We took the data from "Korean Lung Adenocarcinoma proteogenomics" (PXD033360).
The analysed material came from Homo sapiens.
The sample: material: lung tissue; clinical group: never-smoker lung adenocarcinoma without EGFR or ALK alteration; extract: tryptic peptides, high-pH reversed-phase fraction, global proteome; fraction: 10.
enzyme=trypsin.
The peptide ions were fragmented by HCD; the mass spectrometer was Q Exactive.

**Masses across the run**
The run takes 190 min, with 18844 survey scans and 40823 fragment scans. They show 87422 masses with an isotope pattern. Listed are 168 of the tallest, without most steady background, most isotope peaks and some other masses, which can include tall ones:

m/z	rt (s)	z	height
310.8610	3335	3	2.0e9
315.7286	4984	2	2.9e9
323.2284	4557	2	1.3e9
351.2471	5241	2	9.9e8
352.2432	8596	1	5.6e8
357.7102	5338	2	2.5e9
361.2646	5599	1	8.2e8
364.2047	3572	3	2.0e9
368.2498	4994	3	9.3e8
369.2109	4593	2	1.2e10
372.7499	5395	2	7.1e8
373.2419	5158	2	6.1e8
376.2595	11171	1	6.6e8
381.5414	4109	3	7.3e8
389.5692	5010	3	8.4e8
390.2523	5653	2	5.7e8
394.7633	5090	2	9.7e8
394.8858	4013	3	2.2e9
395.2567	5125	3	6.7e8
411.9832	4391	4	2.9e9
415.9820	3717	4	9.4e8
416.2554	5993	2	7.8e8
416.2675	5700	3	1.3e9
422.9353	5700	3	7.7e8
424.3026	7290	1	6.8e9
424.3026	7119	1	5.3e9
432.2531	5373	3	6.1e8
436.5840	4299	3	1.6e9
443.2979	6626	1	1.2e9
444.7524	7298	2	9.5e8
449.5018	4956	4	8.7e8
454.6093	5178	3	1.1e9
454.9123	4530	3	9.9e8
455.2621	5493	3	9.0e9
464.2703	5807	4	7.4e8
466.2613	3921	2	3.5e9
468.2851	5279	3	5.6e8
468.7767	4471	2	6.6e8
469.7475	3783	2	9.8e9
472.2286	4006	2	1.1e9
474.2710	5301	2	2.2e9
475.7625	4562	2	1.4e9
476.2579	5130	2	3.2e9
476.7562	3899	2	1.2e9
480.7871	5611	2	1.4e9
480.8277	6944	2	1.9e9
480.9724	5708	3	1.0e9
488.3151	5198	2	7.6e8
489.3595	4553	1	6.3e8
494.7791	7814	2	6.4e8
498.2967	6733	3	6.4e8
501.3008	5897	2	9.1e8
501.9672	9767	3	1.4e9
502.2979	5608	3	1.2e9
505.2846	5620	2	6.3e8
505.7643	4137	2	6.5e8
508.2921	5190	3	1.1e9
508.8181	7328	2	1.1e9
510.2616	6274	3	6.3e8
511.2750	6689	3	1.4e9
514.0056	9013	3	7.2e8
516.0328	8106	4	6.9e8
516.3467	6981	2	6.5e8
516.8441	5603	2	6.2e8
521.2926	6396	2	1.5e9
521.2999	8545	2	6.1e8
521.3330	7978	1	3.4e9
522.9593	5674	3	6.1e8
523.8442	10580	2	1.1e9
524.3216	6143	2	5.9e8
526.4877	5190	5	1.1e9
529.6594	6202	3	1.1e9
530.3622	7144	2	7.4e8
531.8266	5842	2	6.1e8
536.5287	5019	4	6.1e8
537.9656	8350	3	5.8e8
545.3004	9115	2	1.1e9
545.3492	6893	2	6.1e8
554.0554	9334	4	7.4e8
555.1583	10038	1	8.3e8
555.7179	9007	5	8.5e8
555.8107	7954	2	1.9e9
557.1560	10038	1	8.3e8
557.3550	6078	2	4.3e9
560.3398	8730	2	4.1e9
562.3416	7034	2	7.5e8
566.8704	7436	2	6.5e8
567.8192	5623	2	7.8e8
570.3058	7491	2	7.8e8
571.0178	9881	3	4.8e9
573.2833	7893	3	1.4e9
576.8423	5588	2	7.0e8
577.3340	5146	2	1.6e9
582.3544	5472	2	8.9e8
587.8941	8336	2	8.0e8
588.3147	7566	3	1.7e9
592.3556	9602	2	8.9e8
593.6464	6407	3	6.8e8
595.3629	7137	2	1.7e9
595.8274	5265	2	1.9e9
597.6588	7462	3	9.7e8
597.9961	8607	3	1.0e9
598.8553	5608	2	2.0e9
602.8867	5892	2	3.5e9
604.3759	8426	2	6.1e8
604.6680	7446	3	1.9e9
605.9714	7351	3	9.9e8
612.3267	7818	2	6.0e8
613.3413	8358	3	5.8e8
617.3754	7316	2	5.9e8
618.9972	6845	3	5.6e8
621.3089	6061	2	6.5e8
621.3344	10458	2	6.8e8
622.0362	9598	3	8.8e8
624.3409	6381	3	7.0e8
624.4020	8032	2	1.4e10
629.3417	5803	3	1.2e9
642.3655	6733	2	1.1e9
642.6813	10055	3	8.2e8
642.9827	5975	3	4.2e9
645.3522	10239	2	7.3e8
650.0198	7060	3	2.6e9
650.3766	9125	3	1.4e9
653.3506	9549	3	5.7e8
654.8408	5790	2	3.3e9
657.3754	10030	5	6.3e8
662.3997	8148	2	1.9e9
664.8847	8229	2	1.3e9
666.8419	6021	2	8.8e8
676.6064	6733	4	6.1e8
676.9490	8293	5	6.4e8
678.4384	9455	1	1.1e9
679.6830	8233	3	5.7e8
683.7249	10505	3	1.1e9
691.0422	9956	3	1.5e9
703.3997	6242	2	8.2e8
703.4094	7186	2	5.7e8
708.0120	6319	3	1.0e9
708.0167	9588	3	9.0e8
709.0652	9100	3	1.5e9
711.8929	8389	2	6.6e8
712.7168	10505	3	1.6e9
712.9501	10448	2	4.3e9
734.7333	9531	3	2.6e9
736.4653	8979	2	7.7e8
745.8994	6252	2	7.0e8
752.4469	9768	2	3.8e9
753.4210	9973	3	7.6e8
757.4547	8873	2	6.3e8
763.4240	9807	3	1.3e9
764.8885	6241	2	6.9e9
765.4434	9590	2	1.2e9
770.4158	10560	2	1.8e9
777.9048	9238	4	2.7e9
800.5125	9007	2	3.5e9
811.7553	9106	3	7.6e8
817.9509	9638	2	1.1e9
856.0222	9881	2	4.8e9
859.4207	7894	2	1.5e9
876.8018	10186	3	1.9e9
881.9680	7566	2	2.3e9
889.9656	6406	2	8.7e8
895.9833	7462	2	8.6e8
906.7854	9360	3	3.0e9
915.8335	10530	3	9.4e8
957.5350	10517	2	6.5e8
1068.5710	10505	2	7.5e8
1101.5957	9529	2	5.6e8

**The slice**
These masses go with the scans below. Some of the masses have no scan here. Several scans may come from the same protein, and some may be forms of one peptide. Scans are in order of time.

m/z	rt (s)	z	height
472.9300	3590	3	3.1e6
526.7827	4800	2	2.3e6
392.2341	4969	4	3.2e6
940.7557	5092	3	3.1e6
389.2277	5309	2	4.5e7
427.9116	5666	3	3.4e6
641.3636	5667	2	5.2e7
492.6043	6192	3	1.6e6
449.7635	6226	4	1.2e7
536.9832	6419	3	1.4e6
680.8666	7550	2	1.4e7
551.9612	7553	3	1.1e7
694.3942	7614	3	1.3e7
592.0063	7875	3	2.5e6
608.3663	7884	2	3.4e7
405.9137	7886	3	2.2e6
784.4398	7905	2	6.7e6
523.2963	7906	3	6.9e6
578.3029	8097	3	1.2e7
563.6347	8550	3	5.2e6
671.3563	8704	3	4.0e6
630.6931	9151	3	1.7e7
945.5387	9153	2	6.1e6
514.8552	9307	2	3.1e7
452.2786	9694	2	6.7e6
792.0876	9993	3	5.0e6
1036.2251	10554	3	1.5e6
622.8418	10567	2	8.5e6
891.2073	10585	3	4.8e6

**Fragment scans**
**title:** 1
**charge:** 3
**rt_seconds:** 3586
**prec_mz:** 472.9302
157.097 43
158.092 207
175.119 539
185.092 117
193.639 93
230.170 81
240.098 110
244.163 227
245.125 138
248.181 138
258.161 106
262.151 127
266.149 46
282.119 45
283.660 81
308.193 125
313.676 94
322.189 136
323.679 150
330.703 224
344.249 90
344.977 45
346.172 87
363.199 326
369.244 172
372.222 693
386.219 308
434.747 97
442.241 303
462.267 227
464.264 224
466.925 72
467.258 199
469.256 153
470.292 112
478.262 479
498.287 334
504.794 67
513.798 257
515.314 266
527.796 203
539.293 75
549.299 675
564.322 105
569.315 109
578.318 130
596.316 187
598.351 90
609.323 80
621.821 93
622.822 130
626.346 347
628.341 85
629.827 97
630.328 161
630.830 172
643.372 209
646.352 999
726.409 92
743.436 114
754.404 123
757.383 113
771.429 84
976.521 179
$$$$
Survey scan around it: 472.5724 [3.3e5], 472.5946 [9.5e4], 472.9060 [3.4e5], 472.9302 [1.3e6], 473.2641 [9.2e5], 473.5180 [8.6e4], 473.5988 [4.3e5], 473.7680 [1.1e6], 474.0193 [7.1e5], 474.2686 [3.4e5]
What each peak is:
* 157.097 = internal PS-CO
* 158.092 = y1-NH3
* 175.119 = y1
* 185.092 = internal PS
* 193.639 = b1(2+)
* 230.170 = cleaved tag
* 245.125 = y2-NH3
* 258.161 = b2(2+)
* 262.151 = y2
* 266.149 = y5-H2O(2+)
* 313.676 = b3-NH3(2+)
* 322.189 = b3(2+)
* 323.679 = y6(2+)
* 346.172 = y3-NH3
* 363.199 = y3
* 386.219 = b4(2+)
* 434.747 = b5(2+)
* 462.267 = y4
* 466.925 = precursor-H2O(3+)
* 467.258 = precursor-NH3(3+)
* 469.256 = b6-H2O(2+)
* 478.262 = b6(2+)
* 498.287 = b2-NH3
* 515.314 = b2
* 527.796 = b7(2+)
* 549.299 = y5
* 569.315 = b8-H2O(2+)
* 578.318 = b8(2+)
* 626.346 = b3-NH3
* 628.341 = y6-H2O
* 643.372 = b3
* 646.352 = y6
* 743.436 = a4
* 754.404 = b4-NH3
* 757.383 = y7-NH3
* 771.429 = b4
Best match: [TMT6plex]-REQQPSVTSR (0.99)
Source protein: DnaJ homolog subfamily B member 2 (DNAJB2, P25686)

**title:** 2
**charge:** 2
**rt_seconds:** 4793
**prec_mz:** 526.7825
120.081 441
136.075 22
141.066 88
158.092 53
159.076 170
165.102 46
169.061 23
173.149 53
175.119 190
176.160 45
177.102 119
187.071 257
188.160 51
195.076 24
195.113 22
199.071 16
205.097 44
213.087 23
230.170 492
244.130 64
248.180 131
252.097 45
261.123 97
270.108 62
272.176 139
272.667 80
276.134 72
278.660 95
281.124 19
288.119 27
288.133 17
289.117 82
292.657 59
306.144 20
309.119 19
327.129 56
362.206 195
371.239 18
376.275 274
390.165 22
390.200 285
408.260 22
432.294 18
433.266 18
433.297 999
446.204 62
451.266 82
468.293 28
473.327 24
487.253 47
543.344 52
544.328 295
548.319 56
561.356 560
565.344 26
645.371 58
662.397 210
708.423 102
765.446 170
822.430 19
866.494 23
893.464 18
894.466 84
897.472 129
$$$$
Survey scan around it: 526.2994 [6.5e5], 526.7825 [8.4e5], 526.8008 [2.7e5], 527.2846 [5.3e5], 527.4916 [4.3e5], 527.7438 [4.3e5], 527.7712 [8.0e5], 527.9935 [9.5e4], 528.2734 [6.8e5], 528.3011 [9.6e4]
What each peak is:
* 120.081 = Imm-F
* 159.076 = a2
* 169.061 = b2-H2O
* 177.102 = internal GF-CO
* 187.071 = b2
* 205.097 = internal GF
* 230.170 = cleaved tag
* 270.108 = b3-H2O
* 276.134 = internal FQ
* 288.119 = b3
* 288.133 = internal TGF-H2O
* 306.144 = internal TGF
* 327.129 = b4-H2O
* 376.275 = y1
* 433.297 = y2
* 543.344 = y3-H2O
* 544.328 = y3-NH3
* 561.356 = y3
* 708.423 = y4
* 765.446 = y5
* 866.494 = y6
Best match: GETGFQGK[TMT6plex] (0.99)
Source protein: Collagen alpha-1(V) chain (COL5A1, P20908) (or a close relative)

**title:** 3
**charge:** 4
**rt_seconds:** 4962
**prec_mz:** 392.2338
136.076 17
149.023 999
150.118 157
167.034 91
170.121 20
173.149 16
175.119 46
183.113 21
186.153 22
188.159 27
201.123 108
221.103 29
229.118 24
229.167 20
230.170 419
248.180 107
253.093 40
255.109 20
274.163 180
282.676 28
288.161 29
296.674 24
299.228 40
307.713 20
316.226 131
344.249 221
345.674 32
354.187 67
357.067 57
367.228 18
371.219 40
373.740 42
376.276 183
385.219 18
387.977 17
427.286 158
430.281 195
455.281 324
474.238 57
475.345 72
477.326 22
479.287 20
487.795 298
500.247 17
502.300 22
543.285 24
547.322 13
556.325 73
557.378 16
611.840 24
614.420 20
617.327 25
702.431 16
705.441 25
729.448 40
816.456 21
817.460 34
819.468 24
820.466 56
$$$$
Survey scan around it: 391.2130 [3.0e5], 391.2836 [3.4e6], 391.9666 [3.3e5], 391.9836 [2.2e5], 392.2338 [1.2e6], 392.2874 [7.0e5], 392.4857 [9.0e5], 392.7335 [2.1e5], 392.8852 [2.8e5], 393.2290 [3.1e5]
What each peak is:
* 230.170 = cleaved tag
* 288.161 = b3-NH3(2+)
* 296.674 = b3(2+)
* 299.228 = a1
* 307.713 = y3-NH3(2+)
* 316.226 = y3(2+)
* 345.674 = b4-NH3(2+)
* 354.187 = b4(2+)
* 371.219 = y7(3+)
* 373.740 = y4(2+)
* 376.276 = y1
* 385.219 = internal LDR
* 387.977 = precursor-NH3(4+)
* 427.286 = a2
* 430.281 = y5(2+)
* 455.281 = b2
* 475.345 = y2
* 479.287 = y6-NH3(2+)
* 487.795 = y6(2+)
* 500.247 = internal DLDR
* 547.322 = y7-H2O(2+)
* 556.325 = y7(2+)
* 611.840 = y8-NH3(2+)
* 614.420 = y3-NH3
* 729.448 = y4-NH3
Best match: [TMT6plex]-PQHDLDRVK[TMT6plex] (0.99)
Source protein: Putative cytochrome b-c1 complex subunit Rieske-like protein 1 (UQCRFS1P1, P0C7P4) (or a close relative)

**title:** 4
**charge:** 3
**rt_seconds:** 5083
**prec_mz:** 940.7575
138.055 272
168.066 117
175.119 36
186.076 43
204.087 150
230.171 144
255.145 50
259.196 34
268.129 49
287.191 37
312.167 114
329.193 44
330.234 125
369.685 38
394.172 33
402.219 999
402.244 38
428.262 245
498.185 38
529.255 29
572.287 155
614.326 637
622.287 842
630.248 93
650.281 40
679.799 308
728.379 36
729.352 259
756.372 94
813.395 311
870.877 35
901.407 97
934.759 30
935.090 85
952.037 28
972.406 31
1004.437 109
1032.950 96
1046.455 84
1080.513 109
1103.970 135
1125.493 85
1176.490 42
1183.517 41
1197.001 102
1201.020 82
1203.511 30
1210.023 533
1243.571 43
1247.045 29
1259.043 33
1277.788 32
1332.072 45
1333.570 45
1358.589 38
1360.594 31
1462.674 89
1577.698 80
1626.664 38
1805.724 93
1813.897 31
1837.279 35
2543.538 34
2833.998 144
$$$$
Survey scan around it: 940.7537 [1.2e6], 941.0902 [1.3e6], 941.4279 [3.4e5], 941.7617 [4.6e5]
What each peak is:
* 175.119 = y1
* 230.171 = cleaved tag
* 255.145 = y2-NH3
* 259.196 = a1
* 268.129 = internal P[Oxidation]GP
* 287.191 = b1
* 312.167 = y3-NH3
* 329.193 = y3
* 402.219 = b2
* 428.262 = y4
* 498.185 = internal PP[Oxidation]GDD
* 529.255 = y10(2+)
* 572.287 = b4
* 614.326 = y6
* 622.287 = y12(2+)
* 679.799 = y13(2+)
* 728.379 = a6
* 729.352 = y7
* 756.372 = b6
* 813.395 = b7
* 870.877 = y17(2+)
* 901.407 = y9
* 934.759 = precursor-H2O(3+)
* 935.090 = precursor-H2O(3+)+i
* 1004.437 = y20(2+)
* 1032.950 = y21(2+)
* 1046.455 = b20(2+)
* 1080.513 = b10
* 1103.970 = b21(2+)
* 1197.001 = b23(2+)
* 1201.020 = y25-H2O(2+)
* 1210.023 = y25(2+)
* 1243.571 = y12
* 1358.589 = y13
* 1462.674 = b14
* 1577.698 = b15
* 1626.664 = y16-NH3
Best match: [TMT6plex]-GDP[Oxidation]GPSGPP[Oxidation]GPP[Oxidation]GDDGERGDDGEVGPR (0.70)
Source protein: Collagen alpha-1(V) chain (COL5A1, P20908), if the peptide is right

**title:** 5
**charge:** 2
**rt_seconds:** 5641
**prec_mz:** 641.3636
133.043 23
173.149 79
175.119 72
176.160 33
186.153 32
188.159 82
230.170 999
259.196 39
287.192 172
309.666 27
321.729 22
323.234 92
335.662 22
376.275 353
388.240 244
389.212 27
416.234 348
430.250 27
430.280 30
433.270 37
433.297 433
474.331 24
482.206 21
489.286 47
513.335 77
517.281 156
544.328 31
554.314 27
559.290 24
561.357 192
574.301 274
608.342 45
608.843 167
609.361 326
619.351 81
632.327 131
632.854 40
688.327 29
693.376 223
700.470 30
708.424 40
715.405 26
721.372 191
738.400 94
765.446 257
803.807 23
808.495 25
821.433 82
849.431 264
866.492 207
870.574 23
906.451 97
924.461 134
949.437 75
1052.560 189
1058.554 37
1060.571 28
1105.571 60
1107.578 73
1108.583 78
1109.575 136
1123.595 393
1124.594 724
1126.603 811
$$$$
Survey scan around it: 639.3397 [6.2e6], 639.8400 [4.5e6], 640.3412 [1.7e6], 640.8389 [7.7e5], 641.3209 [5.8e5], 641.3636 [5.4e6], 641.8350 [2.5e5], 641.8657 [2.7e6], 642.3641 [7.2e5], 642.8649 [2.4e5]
Compared with scan 2, the neutral mass is about 229.16 Da heavier. The peaks in common include scan 2's y1, y2, y3, y4, y5 and y6. Shifted by that mass: that scan's b2 to 416.234, b3 to 517.281.
What each peak is:
* 230.170 = cleaved tag
* 259.196 = a1
* 287.192 = b1
* 376.275 = y1
* 388.240 = a2
* 416.234 = b2
* 433.297 = y2
* 489.286 = a3
* 517.281 = b3
* 544.328 = y3-NH3
* 561.357 = y3
* 574.301 = b4
* 632.854 = precursor-NH3(2+)
* 693.376 = a5
* 708.424 = y4
* 721.372 = b5
* 765.446 = y5
* 821.433 = a6
* 849.431 = b6
* 866.492 = y6
* 906.451 = b7
Best match: [TMT6plex]-GETGFQGK[TMT6plex] (0.99)
Source protein: Collagen alpha-1(V) chain (COL5A1, P20908) (or a close relative)

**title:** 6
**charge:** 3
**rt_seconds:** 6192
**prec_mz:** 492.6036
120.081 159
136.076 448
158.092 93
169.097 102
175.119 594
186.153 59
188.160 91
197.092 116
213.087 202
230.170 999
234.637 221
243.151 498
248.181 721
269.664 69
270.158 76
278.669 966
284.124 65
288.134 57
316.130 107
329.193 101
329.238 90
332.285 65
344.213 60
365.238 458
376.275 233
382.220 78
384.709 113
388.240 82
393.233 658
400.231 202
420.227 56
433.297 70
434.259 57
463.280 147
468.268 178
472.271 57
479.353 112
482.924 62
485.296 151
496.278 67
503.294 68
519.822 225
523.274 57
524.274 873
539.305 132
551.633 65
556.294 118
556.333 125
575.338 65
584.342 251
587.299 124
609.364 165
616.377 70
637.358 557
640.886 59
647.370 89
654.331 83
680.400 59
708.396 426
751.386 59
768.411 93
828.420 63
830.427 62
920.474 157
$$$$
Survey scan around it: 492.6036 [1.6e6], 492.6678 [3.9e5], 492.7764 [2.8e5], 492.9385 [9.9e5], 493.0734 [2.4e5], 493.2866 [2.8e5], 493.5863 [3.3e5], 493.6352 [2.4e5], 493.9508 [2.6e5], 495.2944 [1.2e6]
What each peak is:
* 136.076 = Imm-Y
* 158.092 = y1-NH3
* 169.097 = internal AP
* 175.119 = y1
* 213.087 = internal PD
* 230.170 = cleaved tag
* 234.637 = y4-NH3(2+)
* 243.151 = y4(2+)
* 270.158 = y5-NH3(2+)
* 278.669 = y5(2+)
* 284.124 = internal APD
* 365.238 = a1
* 382.220 = internal APGR
* 384.709 = y7(2+)
* 388.240 = y3
* 393.233 = b1
* 420.227 = y8(2+)
* 468.268 = y4-NH3
* 485.296 = y4
* 496.278 = a2
* 524.274 = b2
* 539.305 = y5-NH3
* 556.333 = y5
* 609.364 = a3
* 637.358 = b3
* 654.331 = y6-NH3
* 680.400 = a4
* 708.396 = b4
* 751.386 = y7-NH3
* 768.411 = y7
* 920.474 = b6
Best match: [TMT6plex]-YMLAPDAPGRR (0.99)
Source protein: Collagen alpha-1(VII) chain (COL7A1, Q02388)

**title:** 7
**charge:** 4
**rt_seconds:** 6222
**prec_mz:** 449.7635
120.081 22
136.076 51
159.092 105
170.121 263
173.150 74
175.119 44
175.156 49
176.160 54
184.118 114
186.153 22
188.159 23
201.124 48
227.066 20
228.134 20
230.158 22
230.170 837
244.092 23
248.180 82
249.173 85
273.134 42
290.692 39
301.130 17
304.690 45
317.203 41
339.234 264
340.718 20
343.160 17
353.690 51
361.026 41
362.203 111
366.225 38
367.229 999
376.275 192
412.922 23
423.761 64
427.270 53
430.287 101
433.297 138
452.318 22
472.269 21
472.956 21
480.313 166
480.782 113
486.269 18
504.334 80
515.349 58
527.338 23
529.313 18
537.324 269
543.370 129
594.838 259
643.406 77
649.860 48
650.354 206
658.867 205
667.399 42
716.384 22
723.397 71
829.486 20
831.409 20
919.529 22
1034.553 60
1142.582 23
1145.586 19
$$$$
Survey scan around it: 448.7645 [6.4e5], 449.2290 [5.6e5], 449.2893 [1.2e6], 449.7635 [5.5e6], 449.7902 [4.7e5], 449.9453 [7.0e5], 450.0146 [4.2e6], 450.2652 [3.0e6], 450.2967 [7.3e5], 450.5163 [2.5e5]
What each peak is:
* 159.092 = Imm-W
* 184.118 = b1(2+)
* 228.134 = internal LN
* 230.170 = cleaved tag
* 244.092 = internal QD
* 273.134 = internal NW-CO
* 301.130 = internal NW
* 304.690 = b3(2+)
* 339.234 = a1
* 343.160 = internal DLN
* 353.690 = b4-NH3(2+)
* 362.203 = b4(2+)
* 367.229 = b1
* 376.275 = y1
* 423.761 = y4(2+)
* 452.318 = a2
* 472.269 = y5-NH3(2+)
* 480.313 = b2
* 480.782 = y5(2+)
* 515.349 = y2-NH3
* 537.324 = y6(2+)
* 594.838 = y7(2+)
* 643.406 = y3-NH3
* 649.860 = y8-H2O(2+)
* 650.354 = y8-NH3(2+)
* 658.867 = y8(2+)
* 723.397 = b4
* 829.486 = y4-NH3
Best match: [TMT6plex]-HIQDLNWQRK[TMT6plex] (0.99)
Source protein: Pre-mRNA-splicing factor SPF27 (BCAS2, O75934)

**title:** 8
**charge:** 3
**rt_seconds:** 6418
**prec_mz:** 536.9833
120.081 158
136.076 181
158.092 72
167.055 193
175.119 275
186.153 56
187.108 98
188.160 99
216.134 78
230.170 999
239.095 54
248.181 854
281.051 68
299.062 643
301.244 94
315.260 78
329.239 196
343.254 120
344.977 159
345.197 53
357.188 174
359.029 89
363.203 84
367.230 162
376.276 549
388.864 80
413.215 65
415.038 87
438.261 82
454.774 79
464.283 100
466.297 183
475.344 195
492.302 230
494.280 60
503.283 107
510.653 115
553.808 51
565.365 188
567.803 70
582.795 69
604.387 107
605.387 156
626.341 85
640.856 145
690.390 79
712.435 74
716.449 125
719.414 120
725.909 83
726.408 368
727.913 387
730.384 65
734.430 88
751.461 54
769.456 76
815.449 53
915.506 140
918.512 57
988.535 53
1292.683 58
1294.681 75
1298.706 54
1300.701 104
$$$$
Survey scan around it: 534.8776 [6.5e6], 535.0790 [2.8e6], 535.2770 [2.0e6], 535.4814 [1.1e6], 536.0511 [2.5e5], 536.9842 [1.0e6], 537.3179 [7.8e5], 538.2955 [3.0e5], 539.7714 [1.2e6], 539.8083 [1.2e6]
What each peak is:
* 136.076 = Imm-Y
* 230.170 = cleaved tag
* 301.244 = a1
* 329.239 = b1
* 376.276 = y1
* 438.261 = y5(2+)
* 475.344 = y2
* 492.302 = b2
* 494.280 = b6-H2O(2+)
* 503.283 = b6(2+)
* 567.803 = b7(2+)
* 604.387 = y3
* 605.387 = b3
* 640.856 = y8(2+)
* 719.414 = y4
* 734.430 = b4
* 988.535 = b6-NH3
Best match: [TMT6plex]-VYIERDEVK[TMT6plex] (0.99)
Source protein: Histone-lysine N-methyltransferase 2D (KMT2D, O14686)

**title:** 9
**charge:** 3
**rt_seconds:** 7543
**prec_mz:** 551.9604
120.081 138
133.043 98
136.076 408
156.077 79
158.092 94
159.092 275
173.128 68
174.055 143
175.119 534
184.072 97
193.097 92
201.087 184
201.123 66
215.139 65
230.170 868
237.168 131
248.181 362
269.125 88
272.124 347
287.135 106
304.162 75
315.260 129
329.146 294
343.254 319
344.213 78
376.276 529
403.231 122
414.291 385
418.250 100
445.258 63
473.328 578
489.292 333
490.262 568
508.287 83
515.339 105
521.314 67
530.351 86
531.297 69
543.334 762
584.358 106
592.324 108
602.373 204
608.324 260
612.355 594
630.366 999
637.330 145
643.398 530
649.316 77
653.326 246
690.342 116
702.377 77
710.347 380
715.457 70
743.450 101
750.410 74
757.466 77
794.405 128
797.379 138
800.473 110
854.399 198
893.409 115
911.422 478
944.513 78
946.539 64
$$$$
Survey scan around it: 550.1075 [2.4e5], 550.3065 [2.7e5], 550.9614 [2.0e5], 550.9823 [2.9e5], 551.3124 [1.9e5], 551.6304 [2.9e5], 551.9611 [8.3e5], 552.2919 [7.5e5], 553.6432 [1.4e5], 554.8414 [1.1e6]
What each peak is:
* 136.076 = Imm-Y
* 158.092 = y1-NH3
* 173.128 = internal SL-CO
* 175.119 = y1
* 201.087 = internal AE
* 201.123 = internal SL
* 230.170 = cleaved tag
* 287.135 = y2-NH3
* 304.162 = y2
* 315.260 = a1
* 343.254 = b1
* 403.231 = y3
* 414.291 = b2
* 490.262 = y4
* 515.339 = a3
* 543.334 = b3
* 602.373 = a4
* 612.355 = b4-H2O
* 630.366 = b4
* 653.326 = y5
* 710.347 = y6
* 715.457 = a5
* 743.450 = b5
* 797.379 = y7
* 800.473 = b6
* 854.399 = y8
* 893.409 = y9-H2O
* 911.422 = y9
Best match: [TMT6plex]-IAESLGGSGYSVER (0.99)
Source protein: Protein EFR3 homolog A (EFR3A, Q14156)

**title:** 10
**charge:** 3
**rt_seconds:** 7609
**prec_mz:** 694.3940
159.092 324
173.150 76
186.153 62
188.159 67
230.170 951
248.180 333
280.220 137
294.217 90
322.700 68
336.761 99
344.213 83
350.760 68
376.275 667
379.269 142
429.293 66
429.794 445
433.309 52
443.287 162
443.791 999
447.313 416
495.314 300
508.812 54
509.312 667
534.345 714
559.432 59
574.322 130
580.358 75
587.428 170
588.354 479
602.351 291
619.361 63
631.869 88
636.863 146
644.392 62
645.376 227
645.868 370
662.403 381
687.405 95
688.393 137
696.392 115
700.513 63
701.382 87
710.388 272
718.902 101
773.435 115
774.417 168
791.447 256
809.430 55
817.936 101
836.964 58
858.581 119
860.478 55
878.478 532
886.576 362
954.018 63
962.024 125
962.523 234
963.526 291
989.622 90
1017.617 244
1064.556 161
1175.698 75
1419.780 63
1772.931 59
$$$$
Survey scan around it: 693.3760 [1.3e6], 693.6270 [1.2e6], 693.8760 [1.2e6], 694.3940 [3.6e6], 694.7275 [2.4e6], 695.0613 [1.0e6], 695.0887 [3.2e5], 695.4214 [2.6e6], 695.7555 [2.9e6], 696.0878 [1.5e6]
What each peak is:
* 159.092 = Imm-W
* 230.170 = cleaved tag
* 294.217 = b1(2+)
* 322.700 = y4-H2O(2+)
* 350.760 = b2(2+)
* 376.275 = y1
* 379.269 = b3(2+)
* 443.791 = b4(2+)
* 447.313 = y2
* 509.312 = b5(2+)
* 534.345 = y3
* 559.432 = a1
* 587.428 = b1
* 602.351 = b6(2+)
* 636.863 = b7-H2O(2+)
* 644.392 = y4-H2O
* 645.376 = y4-NH3
* 645.868 = b7(2+)
* 662.403 = y4
* 688.393 = precursor-H2O(3+)
* 700.513 = b2
* 701.382 = b8-H2O(2+)
* 710.388 = b8(2+)
* 773.435 = y5-H2O
* 774.417 = b9(2+)
* 791.447 = y5
* 817.936 = b10(2+)
* 858.581 = a4
* 878.478 = y6
* 886.576 = b4
* 989.622 = a5
* 1017.617 = b5
* 1064.556 = y7
* 1419.780 = b8
Best match: [TMT6plex]-K[TMT6plex]LGEMWSEQSAK[TMT6plex] (0.99)
Source protein: High mobility group protein B2 (HMGB2, P26583)

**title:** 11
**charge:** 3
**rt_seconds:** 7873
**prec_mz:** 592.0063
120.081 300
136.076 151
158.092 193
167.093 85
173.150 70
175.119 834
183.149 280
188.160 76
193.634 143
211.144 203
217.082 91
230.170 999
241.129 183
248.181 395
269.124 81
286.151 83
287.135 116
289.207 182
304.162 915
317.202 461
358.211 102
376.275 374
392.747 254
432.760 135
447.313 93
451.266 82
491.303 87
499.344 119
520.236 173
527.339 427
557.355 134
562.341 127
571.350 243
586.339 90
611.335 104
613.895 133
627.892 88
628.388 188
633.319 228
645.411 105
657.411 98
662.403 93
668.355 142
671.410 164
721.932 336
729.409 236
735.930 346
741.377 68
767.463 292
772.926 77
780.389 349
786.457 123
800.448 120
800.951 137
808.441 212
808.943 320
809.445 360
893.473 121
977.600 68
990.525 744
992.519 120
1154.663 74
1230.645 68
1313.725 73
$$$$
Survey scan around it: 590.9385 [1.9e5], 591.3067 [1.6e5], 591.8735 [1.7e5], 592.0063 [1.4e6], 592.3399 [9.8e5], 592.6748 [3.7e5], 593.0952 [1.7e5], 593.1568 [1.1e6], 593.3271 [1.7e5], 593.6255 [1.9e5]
What each peak is:
* 120.081 = Imm-F
* 158.092 = y1-NH3
* 175.119 = y1
* 183.149 = internal PL-CO
* 211.144 = internal PL
* 217.082 = internal SE
* 230.170 = cleaved tag
* 286.151 = y2-H2O
* 287.135 = y2-NH3
* 289.207 = a1
* 304.162 = y2
* 317.202 = b1
* 358.211 = internal PLF
* 392.747 = b5(2+)
* 432.760 = b6-NH3(2+)
* 499.344 = a3
* 520.236 = y4
* 527.339 = b3
* 562.341 = b8-H2O(2+)
* 571.350 = b8(2+)
* 627.892 = b9(2+)
* 628.388 = b4
* 633.319 = y5
* 662.403 = b10-H2O(2+)
* 671.410 = b10(2+)
* 729.409 = y12(2+)
* 735.930 = b11(2+)
* 767.463 = b5-NH3
* 780.389 = y6
* 800.448 = b12(2+)
* 800.951 = b12(2+)+i
* 893.473 = y7
* 977.600 = b7-NH3
* 990.525 = y8
* 1230.645 = y10-NH3
Best match: [TMT6plex]-SPLTRPLFISEER (0.99)
Source protein: Ras-like protein family member 12 (RASL12, Q9NYN1)

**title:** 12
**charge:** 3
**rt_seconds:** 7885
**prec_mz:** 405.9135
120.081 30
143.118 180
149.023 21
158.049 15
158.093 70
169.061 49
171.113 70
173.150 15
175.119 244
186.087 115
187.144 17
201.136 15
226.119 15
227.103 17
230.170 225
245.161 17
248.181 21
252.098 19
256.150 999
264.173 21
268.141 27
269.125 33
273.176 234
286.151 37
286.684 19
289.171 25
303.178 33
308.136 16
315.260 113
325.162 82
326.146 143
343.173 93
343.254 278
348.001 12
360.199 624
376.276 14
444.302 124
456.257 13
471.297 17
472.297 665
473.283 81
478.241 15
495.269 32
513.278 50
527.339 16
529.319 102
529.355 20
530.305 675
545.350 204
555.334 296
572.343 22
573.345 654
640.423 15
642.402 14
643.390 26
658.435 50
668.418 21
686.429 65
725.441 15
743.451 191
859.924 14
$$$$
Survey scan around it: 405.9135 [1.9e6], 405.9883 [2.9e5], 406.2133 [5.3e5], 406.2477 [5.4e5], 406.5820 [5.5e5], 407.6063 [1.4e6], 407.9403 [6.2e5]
What each peak is:
* 143.118 = internal LG-CO
* 158.093 = y1-NH3
* 171.113 = internal LG
* 175.119 = y1
* 186.087 = internal GQ
* 230.170 = cleaved tag
* 286.151 = y2-NH3
* 303.178 = y2
* 315.260 = a1
* 343.173 = y3-NH3
* 343.254 = b1
* 360.199 = y3
* 444.302 = a2
* 456.257 = y4-NH3
* 472.297 = b2
* 473.283 = y4
* 513.278 = y5-NH3
* 530.305 = y5
* 545.350 = a3
* 555.334 = b3-H2O
* 573.345 = b3
* 643.390 = y6
* 658.435 = a4
* 668.418 = b4-H2O
* 686.429 = b4
* 725.441 = b5-H2O
* 743.451 = b5
Best match: [TMT6plex]-LETLGIGQR (0.99)
Source protein: Methionine adenosyltransferase 2 subunit beta (MAT2B, Q9NZL9)

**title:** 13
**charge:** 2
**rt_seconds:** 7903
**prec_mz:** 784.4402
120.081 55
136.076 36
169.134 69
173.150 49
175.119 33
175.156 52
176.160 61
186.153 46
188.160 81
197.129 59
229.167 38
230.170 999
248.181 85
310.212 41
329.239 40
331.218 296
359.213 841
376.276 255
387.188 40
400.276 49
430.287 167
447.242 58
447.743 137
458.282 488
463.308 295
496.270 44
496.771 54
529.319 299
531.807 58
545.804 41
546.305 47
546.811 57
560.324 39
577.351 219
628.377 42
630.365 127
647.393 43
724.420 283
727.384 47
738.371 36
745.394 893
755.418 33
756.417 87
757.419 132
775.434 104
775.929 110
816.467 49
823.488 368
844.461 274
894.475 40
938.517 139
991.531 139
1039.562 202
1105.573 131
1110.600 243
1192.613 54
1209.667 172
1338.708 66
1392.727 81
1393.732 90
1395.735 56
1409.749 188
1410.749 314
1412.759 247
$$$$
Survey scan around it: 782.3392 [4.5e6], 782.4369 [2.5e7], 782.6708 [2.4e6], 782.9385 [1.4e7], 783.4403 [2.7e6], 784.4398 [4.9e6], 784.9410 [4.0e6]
What each peak is:
* 120.081 = Imm-F
* 230.170 = cleaved tag
* 331.218 = a1
* 359.213 = b1
* 376.276 = y1
* 387.188 = internal VATD
* 430.287 = a2
* 458.282 = b2
* 463.308 = y2
* 529.319 = b3
* 560.324 = y3-NH3
* 577.351 = y3
* 630.365 = b4
* 724.420 = y4
* 727.384 = b5-H2O
* 745.394 = b5
* 775.434 = precursor-H2O(2+)
* 775.929 = precursor-NH3(2+)
* 816.467 = a6
* 823.488 = y5
* 844.461 = b6
* 938.517 = y6
* 991.531 = b7
* 1039.562 = y7
* 1105.573 = b8
* 1110.600 = y8
* 1192.613 = b9
* 1209.667 = y9
Best match: [TMT6plex]-EVATDVFNSK[TMT6plex] (0.99)
Source protein: Tumor necrosis factor alpha-induced protein 8 (TNFAIP8, O95379)

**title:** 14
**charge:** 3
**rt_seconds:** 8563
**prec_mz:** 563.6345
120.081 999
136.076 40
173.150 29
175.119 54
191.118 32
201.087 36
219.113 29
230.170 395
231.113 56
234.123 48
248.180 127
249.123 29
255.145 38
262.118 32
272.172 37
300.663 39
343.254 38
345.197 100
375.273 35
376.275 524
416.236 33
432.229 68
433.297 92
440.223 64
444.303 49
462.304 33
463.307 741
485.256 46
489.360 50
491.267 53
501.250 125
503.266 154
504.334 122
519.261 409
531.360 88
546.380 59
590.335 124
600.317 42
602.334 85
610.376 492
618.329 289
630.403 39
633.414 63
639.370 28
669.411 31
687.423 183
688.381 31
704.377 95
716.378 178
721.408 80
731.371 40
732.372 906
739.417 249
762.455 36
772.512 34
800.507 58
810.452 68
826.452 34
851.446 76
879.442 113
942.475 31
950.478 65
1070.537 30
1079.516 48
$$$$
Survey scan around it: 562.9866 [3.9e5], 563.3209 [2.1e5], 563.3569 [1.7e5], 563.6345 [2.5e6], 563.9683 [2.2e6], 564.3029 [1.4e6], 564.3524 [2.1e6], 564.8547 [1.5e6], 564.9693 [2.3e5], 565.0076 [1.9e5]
What each peak is:
* 120.081 = Imm-F
* 191.118 = internal FA-CO
* 201.087 = internal AE
* 219.113 = internal FA
* 230.170 = cleaved tag
* 234.123 = internal NF-CO
* 262.118 = internal NF
* 345.197 = b1
* 376.275 = y1
* 432.229 = b2
* 463.307 = y2
* 491.267 = a3
* 501.250 = b3-H2O
* 519.261 = b3
* 590.335 = a4
* 600.317 = b4-H2O
* 610.376 = y3
* 618.329 = b4
* 704.377 = a5
* 721.408 = y4-H2O
* 732.372 = b5
* 739.417 = y4
* 810.452 = y5
* 851.446 = a6
* 879.442 = b6
* 950.478 = b7
* 1079.516 = b8
Best match: [TMT6plex]-DSSVNFAEFSK[TMT6plex] (0.99)
Source protein: High mobility group protein B2 (HMGB2, P26583)

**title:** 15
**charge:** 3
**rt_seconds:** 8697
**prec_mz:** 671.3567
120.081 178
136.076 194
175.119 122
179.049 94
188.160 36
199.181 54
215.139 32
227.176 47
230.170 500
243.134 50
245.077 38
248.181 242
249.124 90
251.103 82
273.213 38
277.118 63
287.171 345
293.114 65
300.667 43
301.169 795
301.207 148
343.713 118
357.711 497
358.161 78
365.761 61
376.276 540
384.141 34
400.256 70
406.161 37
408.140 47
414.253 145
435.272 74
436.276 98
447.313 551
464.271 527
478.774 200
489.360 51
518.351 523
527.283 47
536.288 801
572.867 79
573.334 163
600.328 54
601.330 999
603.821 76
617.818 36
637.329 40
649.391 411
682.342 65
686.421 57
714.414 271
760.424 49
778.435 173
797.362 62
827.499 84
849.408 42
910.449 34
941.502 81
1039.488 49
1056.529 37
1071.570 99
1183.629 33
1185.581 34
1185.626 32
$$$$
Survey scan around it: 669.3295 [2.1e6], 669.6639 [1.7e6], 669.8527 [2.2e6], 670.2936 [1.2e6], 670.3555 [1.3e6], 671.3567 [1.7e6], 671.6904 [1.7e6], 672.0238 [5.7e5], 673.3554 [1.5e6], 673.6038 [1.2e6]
What each peak is:
* 136.076 = Imm-Y
* 199.181 = internal LL-CO
* 215.139 = internal LE-CO
* 227.176 = internal LL
* 230.170 = cleaved tag
* 243.134 = internal LE
* 245.077 = internal ED
* 273.213 = a1
* 293.114 = internal YE
* 301.169 = b3(2+)
* 301.207 = b1
* 357.711 = b4(2+)
* 358.161 = internal LED
* 376.276 = y1
* 408.140 = internal EDY
* 414.253 = b5(2+)
* 436.276 = a2
* 447.313 = y2
* 464.271 = b2
* 478.774 = b6(2+)
* 518.351 = y3
* 527.283 = b7-H2O(2+)
* 536.288 = b7(2+)
* 573.334 = a3
* 601.330 = b3
* 617.818 = b8(2+)
* 649.391 = y4
* 682.342 = b9(2+)
* 686.421 = a4
* 714.414 = b4
* 760.424 = y5-H2O
* 778.435 = y5
* 827.499 = b5
* 941.502 = y6
* 1039.488 = y7-NH3
* 1056.529 = y7
* 1071.570 = b7
Best match: [TMT6plex]-AYHLLEDYEMAAK[TMT6plex] (0.99)
Source protein: N-alpha-acetyltransferase 15, NatA auxiliary subunit (NAA15, Q9BXJ9)

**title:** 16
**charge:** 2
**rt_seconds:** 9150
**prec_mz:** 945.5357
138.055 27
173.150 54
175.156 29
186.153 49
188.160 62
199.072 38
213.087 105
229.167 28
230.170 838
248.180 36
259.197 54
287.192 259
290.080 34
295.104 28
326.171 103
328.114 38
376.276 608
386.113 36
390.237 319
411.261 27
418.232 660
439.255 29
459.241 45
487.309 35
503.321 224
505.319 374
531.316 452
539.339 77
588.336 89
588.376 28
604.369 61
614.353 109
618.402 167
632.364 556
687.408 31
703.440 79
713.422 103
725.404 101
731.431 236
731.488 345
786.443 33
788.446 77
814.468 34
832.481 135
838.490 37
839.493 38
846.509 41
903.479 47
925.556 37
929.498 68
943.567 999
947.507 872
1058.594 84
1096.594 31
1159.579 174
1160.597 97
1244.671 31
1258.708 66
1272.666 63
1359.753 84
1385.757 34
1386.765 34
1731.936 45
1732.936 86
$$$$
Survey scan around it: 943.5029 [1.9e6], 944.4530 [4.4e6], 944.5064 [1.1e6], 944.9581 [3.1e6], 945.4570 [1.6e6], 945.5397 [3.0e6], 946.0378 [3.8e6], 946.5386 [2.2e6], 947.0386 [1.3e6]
What each peak is:
* 213.087 = internal DP
* 230.170 = cleaved tag
* 259.197 = a1
* 287.192 = b1
* 326.171 = internal PDL
* 328.114 = internal DPD
* 376.276 = y1
* 390.237 = a2
* 418.232 = b2
* 439.255 = internal PDLI
* 487.309 = y2-H2O
* 503.321 = a3
* 505.319 = y2
* 531.316 = b3
* 604.369 = a4
* 614.353 = b4-H2O
* 618.402 = y3
* 632.364 = b4
* 703.440 = a5
* 713.422 = b5-H2O
* 731.431 = b5
* 731.488 = y4
* 814.468 = b6-H2O
* 832.481 = b6
* 846.509 = y5
* 925.556 = y6-H2O
* 929.498 = b7-H2O
* 943.567 = y6
* 947.507 = b7
* 1058.594 = y7
* 1159.579 = b9
* 1244.671 = a10
* 1258.708 = y9
* 1272.666 = b10
* 1359.753 = y10
* 1385.757 = b11
* 1386.765 = b11+i
Best match: [TMT6plex]-GMITVTDPDLIEK[TMT6plex] (0.99)
Source protein: Ubiquitin-like modifier-activating enzyme 6 (UBA6, A0AVT1)

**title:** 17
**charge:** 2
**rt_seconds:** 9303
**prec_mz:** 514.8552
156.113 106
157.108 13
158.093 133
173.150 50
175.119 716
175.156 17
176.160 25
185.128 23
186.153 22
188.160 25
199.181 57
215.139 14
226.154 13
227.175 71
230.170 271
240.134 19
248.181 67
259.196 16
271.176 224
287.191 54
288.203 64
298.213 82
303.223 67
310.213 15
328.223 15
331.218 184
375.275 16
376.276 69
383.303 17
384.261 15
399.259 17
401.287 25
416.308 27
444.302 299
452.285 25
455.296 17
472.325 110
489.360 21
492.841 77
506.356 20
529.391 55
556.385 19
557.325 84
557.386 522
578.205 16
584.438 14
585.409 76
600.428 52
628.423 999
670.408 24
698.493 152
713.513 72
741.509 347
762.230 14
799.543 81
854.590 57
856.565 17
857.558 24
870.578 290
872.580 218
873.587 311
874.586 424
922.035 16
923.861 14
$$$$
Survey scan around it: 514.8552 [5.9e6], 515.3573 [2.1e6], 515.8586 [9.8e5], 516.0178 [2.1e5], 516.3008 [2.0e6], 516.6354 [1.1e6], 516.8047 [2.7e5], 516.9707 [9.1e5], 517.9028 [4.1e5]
What each peak is:
* 157.108 = y1-H2O
* 158.093 = y1-NH3
* 175.119 = y1
* 185.128 = internal LA
* 199.181 = internal LL-CO
* 227.175 = internal LL
* 230.170 = cleaved tag
* 271.176 = y2-NH3
* 288.203 = y2
* 298.213 = internal LLA
* 303.223 = a1
* 331.218 = b1
* 384.261 = y3-NH3
* 401.287 = y3
* 416.308 = a2
* 444.302 = b2
* 455.296 = y4-NH3
* 472.325 = y4
* 529.391 = a3
* 557.386 = b3
* 585.409 = y5
* 600.428 = a4
* 628.423 = b4
* 698.493 = y6
* 713.513 = a5
* 741.509 = b5
* 854.590 = b6
Best match: [TMT6plex]-TLLAILR (0.90) or [TMT6plex]-TLLALLR (0.10)
These differ only by I and L, which have the same mass.
Source protein: DNA replication licensing factor MCM7 (MCM7, P33993) (or a close relative)

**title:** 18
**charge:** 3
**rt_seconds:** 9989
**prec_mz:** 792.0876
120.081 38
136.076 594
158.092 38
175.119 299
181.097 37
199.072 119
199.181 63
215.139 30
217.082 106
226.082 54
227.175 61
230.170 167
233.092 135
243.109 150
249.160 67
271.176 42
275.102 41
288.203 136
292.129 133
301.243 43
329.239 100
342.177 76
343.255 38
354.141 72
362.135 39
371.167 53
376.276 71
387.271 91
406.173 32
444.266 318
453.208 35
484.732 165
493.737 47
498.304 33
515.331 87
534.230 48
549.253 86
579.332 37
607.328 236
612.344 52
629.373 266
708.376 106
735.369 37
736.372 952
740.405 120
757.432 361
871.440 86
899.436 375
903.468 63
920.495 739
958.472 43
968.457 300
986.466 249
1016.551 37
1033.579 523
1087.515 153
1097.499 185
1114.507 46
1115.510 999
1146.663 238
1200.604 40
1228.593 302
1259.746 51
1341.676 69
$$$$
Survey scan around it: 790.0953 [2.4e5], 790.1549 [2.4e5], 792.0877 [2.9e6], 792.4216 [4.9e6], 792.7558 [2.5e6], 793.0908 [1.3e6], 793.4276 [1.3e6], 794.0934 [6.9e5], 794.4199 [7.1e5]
What each peak is:
* 136.076 = Imm-Y
* 158.092 = y1-NH3
* 175.119 = y1
* 199.072 = internal SE-H2O
* 199.181 = internal LL-CO
* 217.082 = internal SE
* 227.175 = internal LL
* 230.170 = cleaved tag
* 243.109 = internal QN
* 271.176 = y2-NH3
* 288.203 = y2
* 292.129 = internal YQ
* 301.243 = a1
* 329.239 = b1
* 342.177 = internal NQV
* 371.167 = internal QNQ
* 387.271 = y3
* 406.173 = internal YQN
* 444.266 = b2
* 498.304 = y4-NH3
* 515.331 = y4
* 534.230 = internal YQNQ
* 579.332 = a3
* 607.328 = b3
* 612.344 = y5-NH3
* 629.373 = y5
* 708.376 = a4
* 736.372 = b4
* 740.405 = y6-NH3
* 757.432 = y6
* 871.440 = a5
* 899.436 = b5
* 903.468 = y7-NH3
* 920.495 = y7
* 958.472 = a6
* 968.457 = b6-H2O
* 986.466 = b6
* 1016.551 = y8-NH3
* 1033.579 = y8
* 1087.515 = a7
* 1097.499 = b7-H2O
* 1115.510 = b7
* 1146.663 = y9
* 1200.604 = a8
* 1228.593 = b8
* 1259.746 = y10
* 1341.676 = b9
Best match: [TMT6plex]-VDYEYSELLLYQNQVLR (0.99)
Source protein: N-alpha-acetyltransferase 15, NatA auxiliary subunit (NAA15, Q9BXJ9)

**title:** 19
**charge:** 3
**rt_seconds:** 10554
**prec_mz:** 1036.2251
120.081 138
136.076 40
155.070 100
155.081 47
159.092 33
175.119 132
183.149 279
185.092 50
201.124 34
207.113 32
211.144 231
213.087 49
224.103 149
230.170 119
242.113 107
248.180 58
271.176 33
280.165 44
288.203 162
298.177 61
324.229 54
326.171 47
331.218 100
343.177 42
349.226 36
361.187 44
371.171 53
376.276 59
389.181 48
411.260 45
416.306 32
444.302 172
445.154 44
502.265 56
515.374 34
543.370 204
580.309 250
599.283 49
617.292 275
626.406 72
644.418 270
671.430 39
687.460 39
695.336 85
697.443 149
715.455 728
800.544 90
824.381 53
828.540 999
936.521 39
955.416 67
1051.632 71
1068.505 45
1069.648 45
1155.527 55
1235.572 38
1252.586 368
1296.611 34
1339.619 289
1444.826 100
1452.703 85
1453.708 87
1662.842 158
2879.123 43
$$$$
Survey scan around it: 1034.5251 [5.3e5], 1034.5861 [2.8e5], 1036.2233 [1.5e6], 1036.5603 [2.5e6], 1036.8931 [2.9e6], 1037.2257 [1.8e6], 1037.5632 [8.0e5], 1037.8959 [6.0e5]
What each peak is:
* 120.081 = Imm-F
* 136.076 = Imm-Y
* 155.081 = internal PG
* 175.119 = y1
* 183.149 = internal LP-CO
* 185.092 = internal SP
* 201.124 = internal VT
* 211.144 = internal LP
* 213.087 = internal DP
* 224.103 = internal PGS-H2O
* 230.170 = cleaved tag
* 242.113 = internal PGS
* 271.176 = y2-NH3
* 280.165 = internal LSP-H2O
* 288.203 = y2
* 298.177 = internal LSP
* 324.229 = internal PLL
* 326.171 = internal LDP
* 331.218 = b1
* 389.181 = internal PGSF
* 411.260 = internal PLLS
* 416.306 = a2
* 444.302 = b2
* 502.265 = internal PGSFL
* 515.374 = a3
* 543.370 = b3
* 580.309 = y4
* 617.292 = internal PGSFLD
* 626.406 = b4-H2O
* 644.418 = b4
* 687.460 = a5
* 695.336 = y5
* 697.443 = b5-H2O
* 715.455 = b5
* 800.544 = a6
* 824.381 = y6
* 828.540 = b6
* 955.416 = y7
* 1051.632 = b9-H2O
* 1068.505 = y8
* 1069.648 = b9
* 1155.527 = y9
* 1235.572 = y10-NH3
* 1252.586 = y10
* 1339.619 = y11
* 1444.826 = b12
* 1452.703 = y12
* 1453.708 = y12+i
* 1662.842 = y14
Best match: [TMT6plex]-TIVTALPGSFLDPLLSPSLMEDYELR (0.99)
Source protein: Protein EFR3 homolog A (EFR3A, Q14156)

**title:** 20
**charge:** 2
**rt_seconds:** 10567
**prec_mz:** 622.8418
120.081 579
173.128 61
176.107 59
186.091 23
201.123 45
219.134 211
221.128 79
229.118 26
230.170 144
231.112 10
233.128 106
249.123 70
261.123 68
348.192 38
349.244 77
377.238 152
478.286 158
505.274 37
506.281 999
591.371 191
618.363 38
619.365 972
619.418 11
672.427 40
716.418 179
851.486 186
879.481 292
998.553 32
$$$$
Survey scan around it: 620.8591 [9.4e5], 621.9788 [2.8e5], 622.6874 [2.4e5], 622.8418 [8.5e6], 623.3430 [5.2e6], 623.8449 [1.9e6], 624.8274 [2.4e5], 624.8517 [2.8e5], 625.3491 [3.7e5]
What each peak is:
* 120.081 = Imm-F
* 201.123 = y2-H2O
* 219.134 = y2
* 221.128 = internal FT-CO
* 230.170 = cleaved tag
* 231.112 = internal FT-H2O
* 233.128 = internal PY-CO
* 249.123 = internal FT
* 261.123 = internal PY
* 348.192 = y3-H2O
* 349.244 = a1
* 377.238 = b1
* 478.286 = a2
* 506.281 = b2
* 591.371 = a3
* 619.365 = b3
* 716.418 = b4
* 851.486 = a5
* 879.481 = b5
Best match: [TMT6plex]-FEIPYFTV (0.99)
Source protein: AP-1 complex subunit mu-2 (AP1M2, Q9Y6Q5)

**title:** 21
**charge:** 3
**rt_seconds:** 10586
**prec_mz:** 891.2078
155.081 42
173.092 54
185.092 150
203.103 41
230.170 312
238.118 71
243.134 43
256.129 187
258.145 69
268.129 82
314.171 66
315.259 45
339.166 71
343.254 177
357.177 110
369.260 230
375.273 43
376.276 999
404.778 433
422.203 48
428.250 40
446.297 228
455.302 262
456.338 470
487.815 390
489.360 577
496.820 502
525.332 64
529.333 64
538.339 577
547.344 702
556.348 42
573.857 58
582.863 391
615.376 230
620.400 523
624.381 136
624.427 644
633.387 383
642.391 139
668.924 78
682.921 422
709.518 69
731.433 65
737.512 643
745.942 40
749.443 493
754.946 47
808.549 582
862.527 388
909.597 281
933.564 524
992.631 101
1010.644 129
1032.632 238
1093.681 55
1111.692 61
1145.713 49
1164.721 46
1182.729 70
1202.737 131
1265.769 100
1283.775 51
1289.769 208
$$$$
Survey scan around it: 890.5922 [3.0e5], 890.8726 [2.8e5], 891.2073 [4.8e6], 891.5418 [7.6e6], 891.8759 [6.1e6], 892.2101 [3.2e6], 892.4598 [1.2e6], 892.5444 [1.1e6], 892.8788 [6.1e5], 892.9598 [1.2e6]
What each peak is:
* 155.081 = internal AT-H2O
* 173.092 = internal AT
* 185.092 = internal TT-H2O
* 203.103 = internal TT
* 230.170 = cleaved tag
* 243.134 = internal LE
* 258.145 = internal SGL
* 314.171 = internal ALE
* 315.259 = a1
* 343.254 = b1
* 376.276 = y1
* 456.338 = b2
* 489.360 = y2
* 620.400 = y3
* 624.427 = b4
* 709.518 = a5
* 731.433 = y4-H2O
* 737.512 = b5
* 749.443 = y4
* 808.549 = b6
* 862.527 = y5
* 909.597 = b7
* 933.564 = y6
* 992.631 = b8-H2O
* 1010.644 = b8
* 1032.632 = y7
* 1093.681 = b9-H2O
* 1111.692 = b9
* 1145.713 = y8
* 1164.721 = b10-H2O
* 1182.729 = b10
* 1202.737 = y9
* 1265.769 = b11-H2O
* 1283.775 = b11
* 1289.769 = y10
Best match: [TMT6plex]-IIPAIATTTATVSGLVALEMIK[TMT6plex] (0.99)
Source protein: Ubiquitin-like modifier-activating enzyme 6 (UBA6, A0AVT1)

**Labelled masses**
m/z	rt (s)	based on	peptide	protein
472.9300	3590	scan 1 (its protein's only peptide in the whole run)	[TMT6plex]-REQQPSVTSR	DNAJB2 (rests on one peptide)
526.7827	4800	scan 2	GETGFQGK[TMT6plex]	COL5A1 (or a close relative)
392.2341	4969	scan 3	[TMT6plex]-PQHDLDRVK[TMT6plex]	UQCRFS1P1 (or a close relative)
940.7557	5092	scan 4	[TMT6plex]-GDP[Oxidation]GPSGPP[Oxidation]GPP[Oxidation]GDDGERGDDGEVGPR (uncertain)	COL5A1, if the peptide is right
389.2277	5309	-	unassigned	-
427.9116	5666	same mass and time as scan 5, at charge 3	[TMT6plex]-GETGFQGK[TMT6plex]	COL5A1 (or a close relative)
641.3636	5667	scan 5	[TMT6plex]-GETGFQGK[TMT6plex]	COL5A1 (or a close relative)
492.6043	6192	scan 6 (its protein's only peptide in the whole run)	[TMT6plex]-YMLAPDAPGRR	COL7A1 (rests on one peptide)
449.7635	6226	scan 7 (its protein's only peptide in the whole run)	[TMT6plex]-HIQDLNWQRK[TMT6plex]	BCAS2 (rests on one peptide)
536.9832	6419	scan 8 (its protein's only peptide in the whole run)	[TMT6plex]-VYIERDEVK[TMT6plex]	KMT2D (rests on one peptide)
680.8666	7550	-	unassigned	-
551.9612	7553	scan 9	[TMT6plex]-IAESLGGSGYSVER	EFR3A
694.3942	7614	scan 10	[TMT6plex]-K[TMT6plex]LGEMWSEQSAK[TMT6plex]	HMGB2
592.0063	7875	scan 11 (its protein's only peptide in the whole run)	[TMT6plex]-SPLTRPLFISEER	RASL12 (rests on one peptide)
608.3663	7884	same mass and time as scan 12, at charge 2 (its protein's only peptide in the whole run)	[TMT6plex]-LETLGIGQR	MAT2B (rests on one peptide)
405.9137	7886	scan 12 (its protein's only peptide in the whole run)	[TMT6plex]-LETLGIGQR	MAT2B (rests on one peptide)
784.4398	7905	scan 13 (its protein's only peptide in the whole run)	[TMT6plex]-EVATDVFNSK[TMT6plex]	TNFAIP8 (rests on one peptide)
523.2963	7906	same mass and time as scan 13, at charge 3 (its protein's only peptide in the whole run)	[TMT6plex]-EVATDVFNSK[TMT6plex]	TNFAIP8 (rests on one peptide)
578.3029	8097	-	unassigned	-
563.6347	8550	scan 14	[TMT6plex]-DSSVNFAEFSK[TMT6plex]	HMGB2
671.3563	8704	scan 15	[TMT6plex]-AYHLLEDYEMAAK[TMT6plex]	NAA15
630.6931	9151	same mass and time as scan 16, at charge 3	[TMT6plex]-GMITVTDPDLIEK[TMT6plex]	UBA6
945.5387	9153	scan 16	[TMT6plex]-GMITVTDPDLIEK[TMT6plex]	UBA6
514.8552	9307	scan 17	[TMT6plex]-TLLAILR	MCM7 (or a close relative)
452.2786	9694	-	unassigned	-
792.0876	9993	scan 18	[TMT6plex]-VDYEYSELLLYQNQVLR	NAA15
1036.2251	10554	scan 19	[TMT6plex]-TIVTALPGSFLDPLLSPSLMEDYELR	EFR3A
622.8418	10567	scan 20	[TMT6plex]-FEIPYFTV	AP1M2
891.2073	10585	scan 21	[TMT6plex]-IIPAIATTTATVSGLVALEMIK[TMT6plex]	UBA6

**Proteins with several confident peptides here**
- Scans 9 and 19: 2 peptides of Protein EFR3 homolog A (EFR3A, Q14156). These scans cover residues 451-476 and 665-678 of its 821 residues.
- Scans 10 and 14: 2 peptides of High mobility group protein B2 (HMGB2, P26583). These scans cover residues 33-43 and 128-139 of its 209 residues.
- Scans 15 and 18: 2 peptides of N-alpha-acetyltransferase 15, NatA auxiliary subunit (NAA15, Q9BXJ9). These scans cover residues 157-169 and 185-201 of its 866 residues.
- Scans 16 and 21: 2 peptides of Ubiquitin-like modifier-activating enzyme 6 (UBA6, A0AVT1). These scans cover residues 491-503 and 890-911 of its 1052 residues.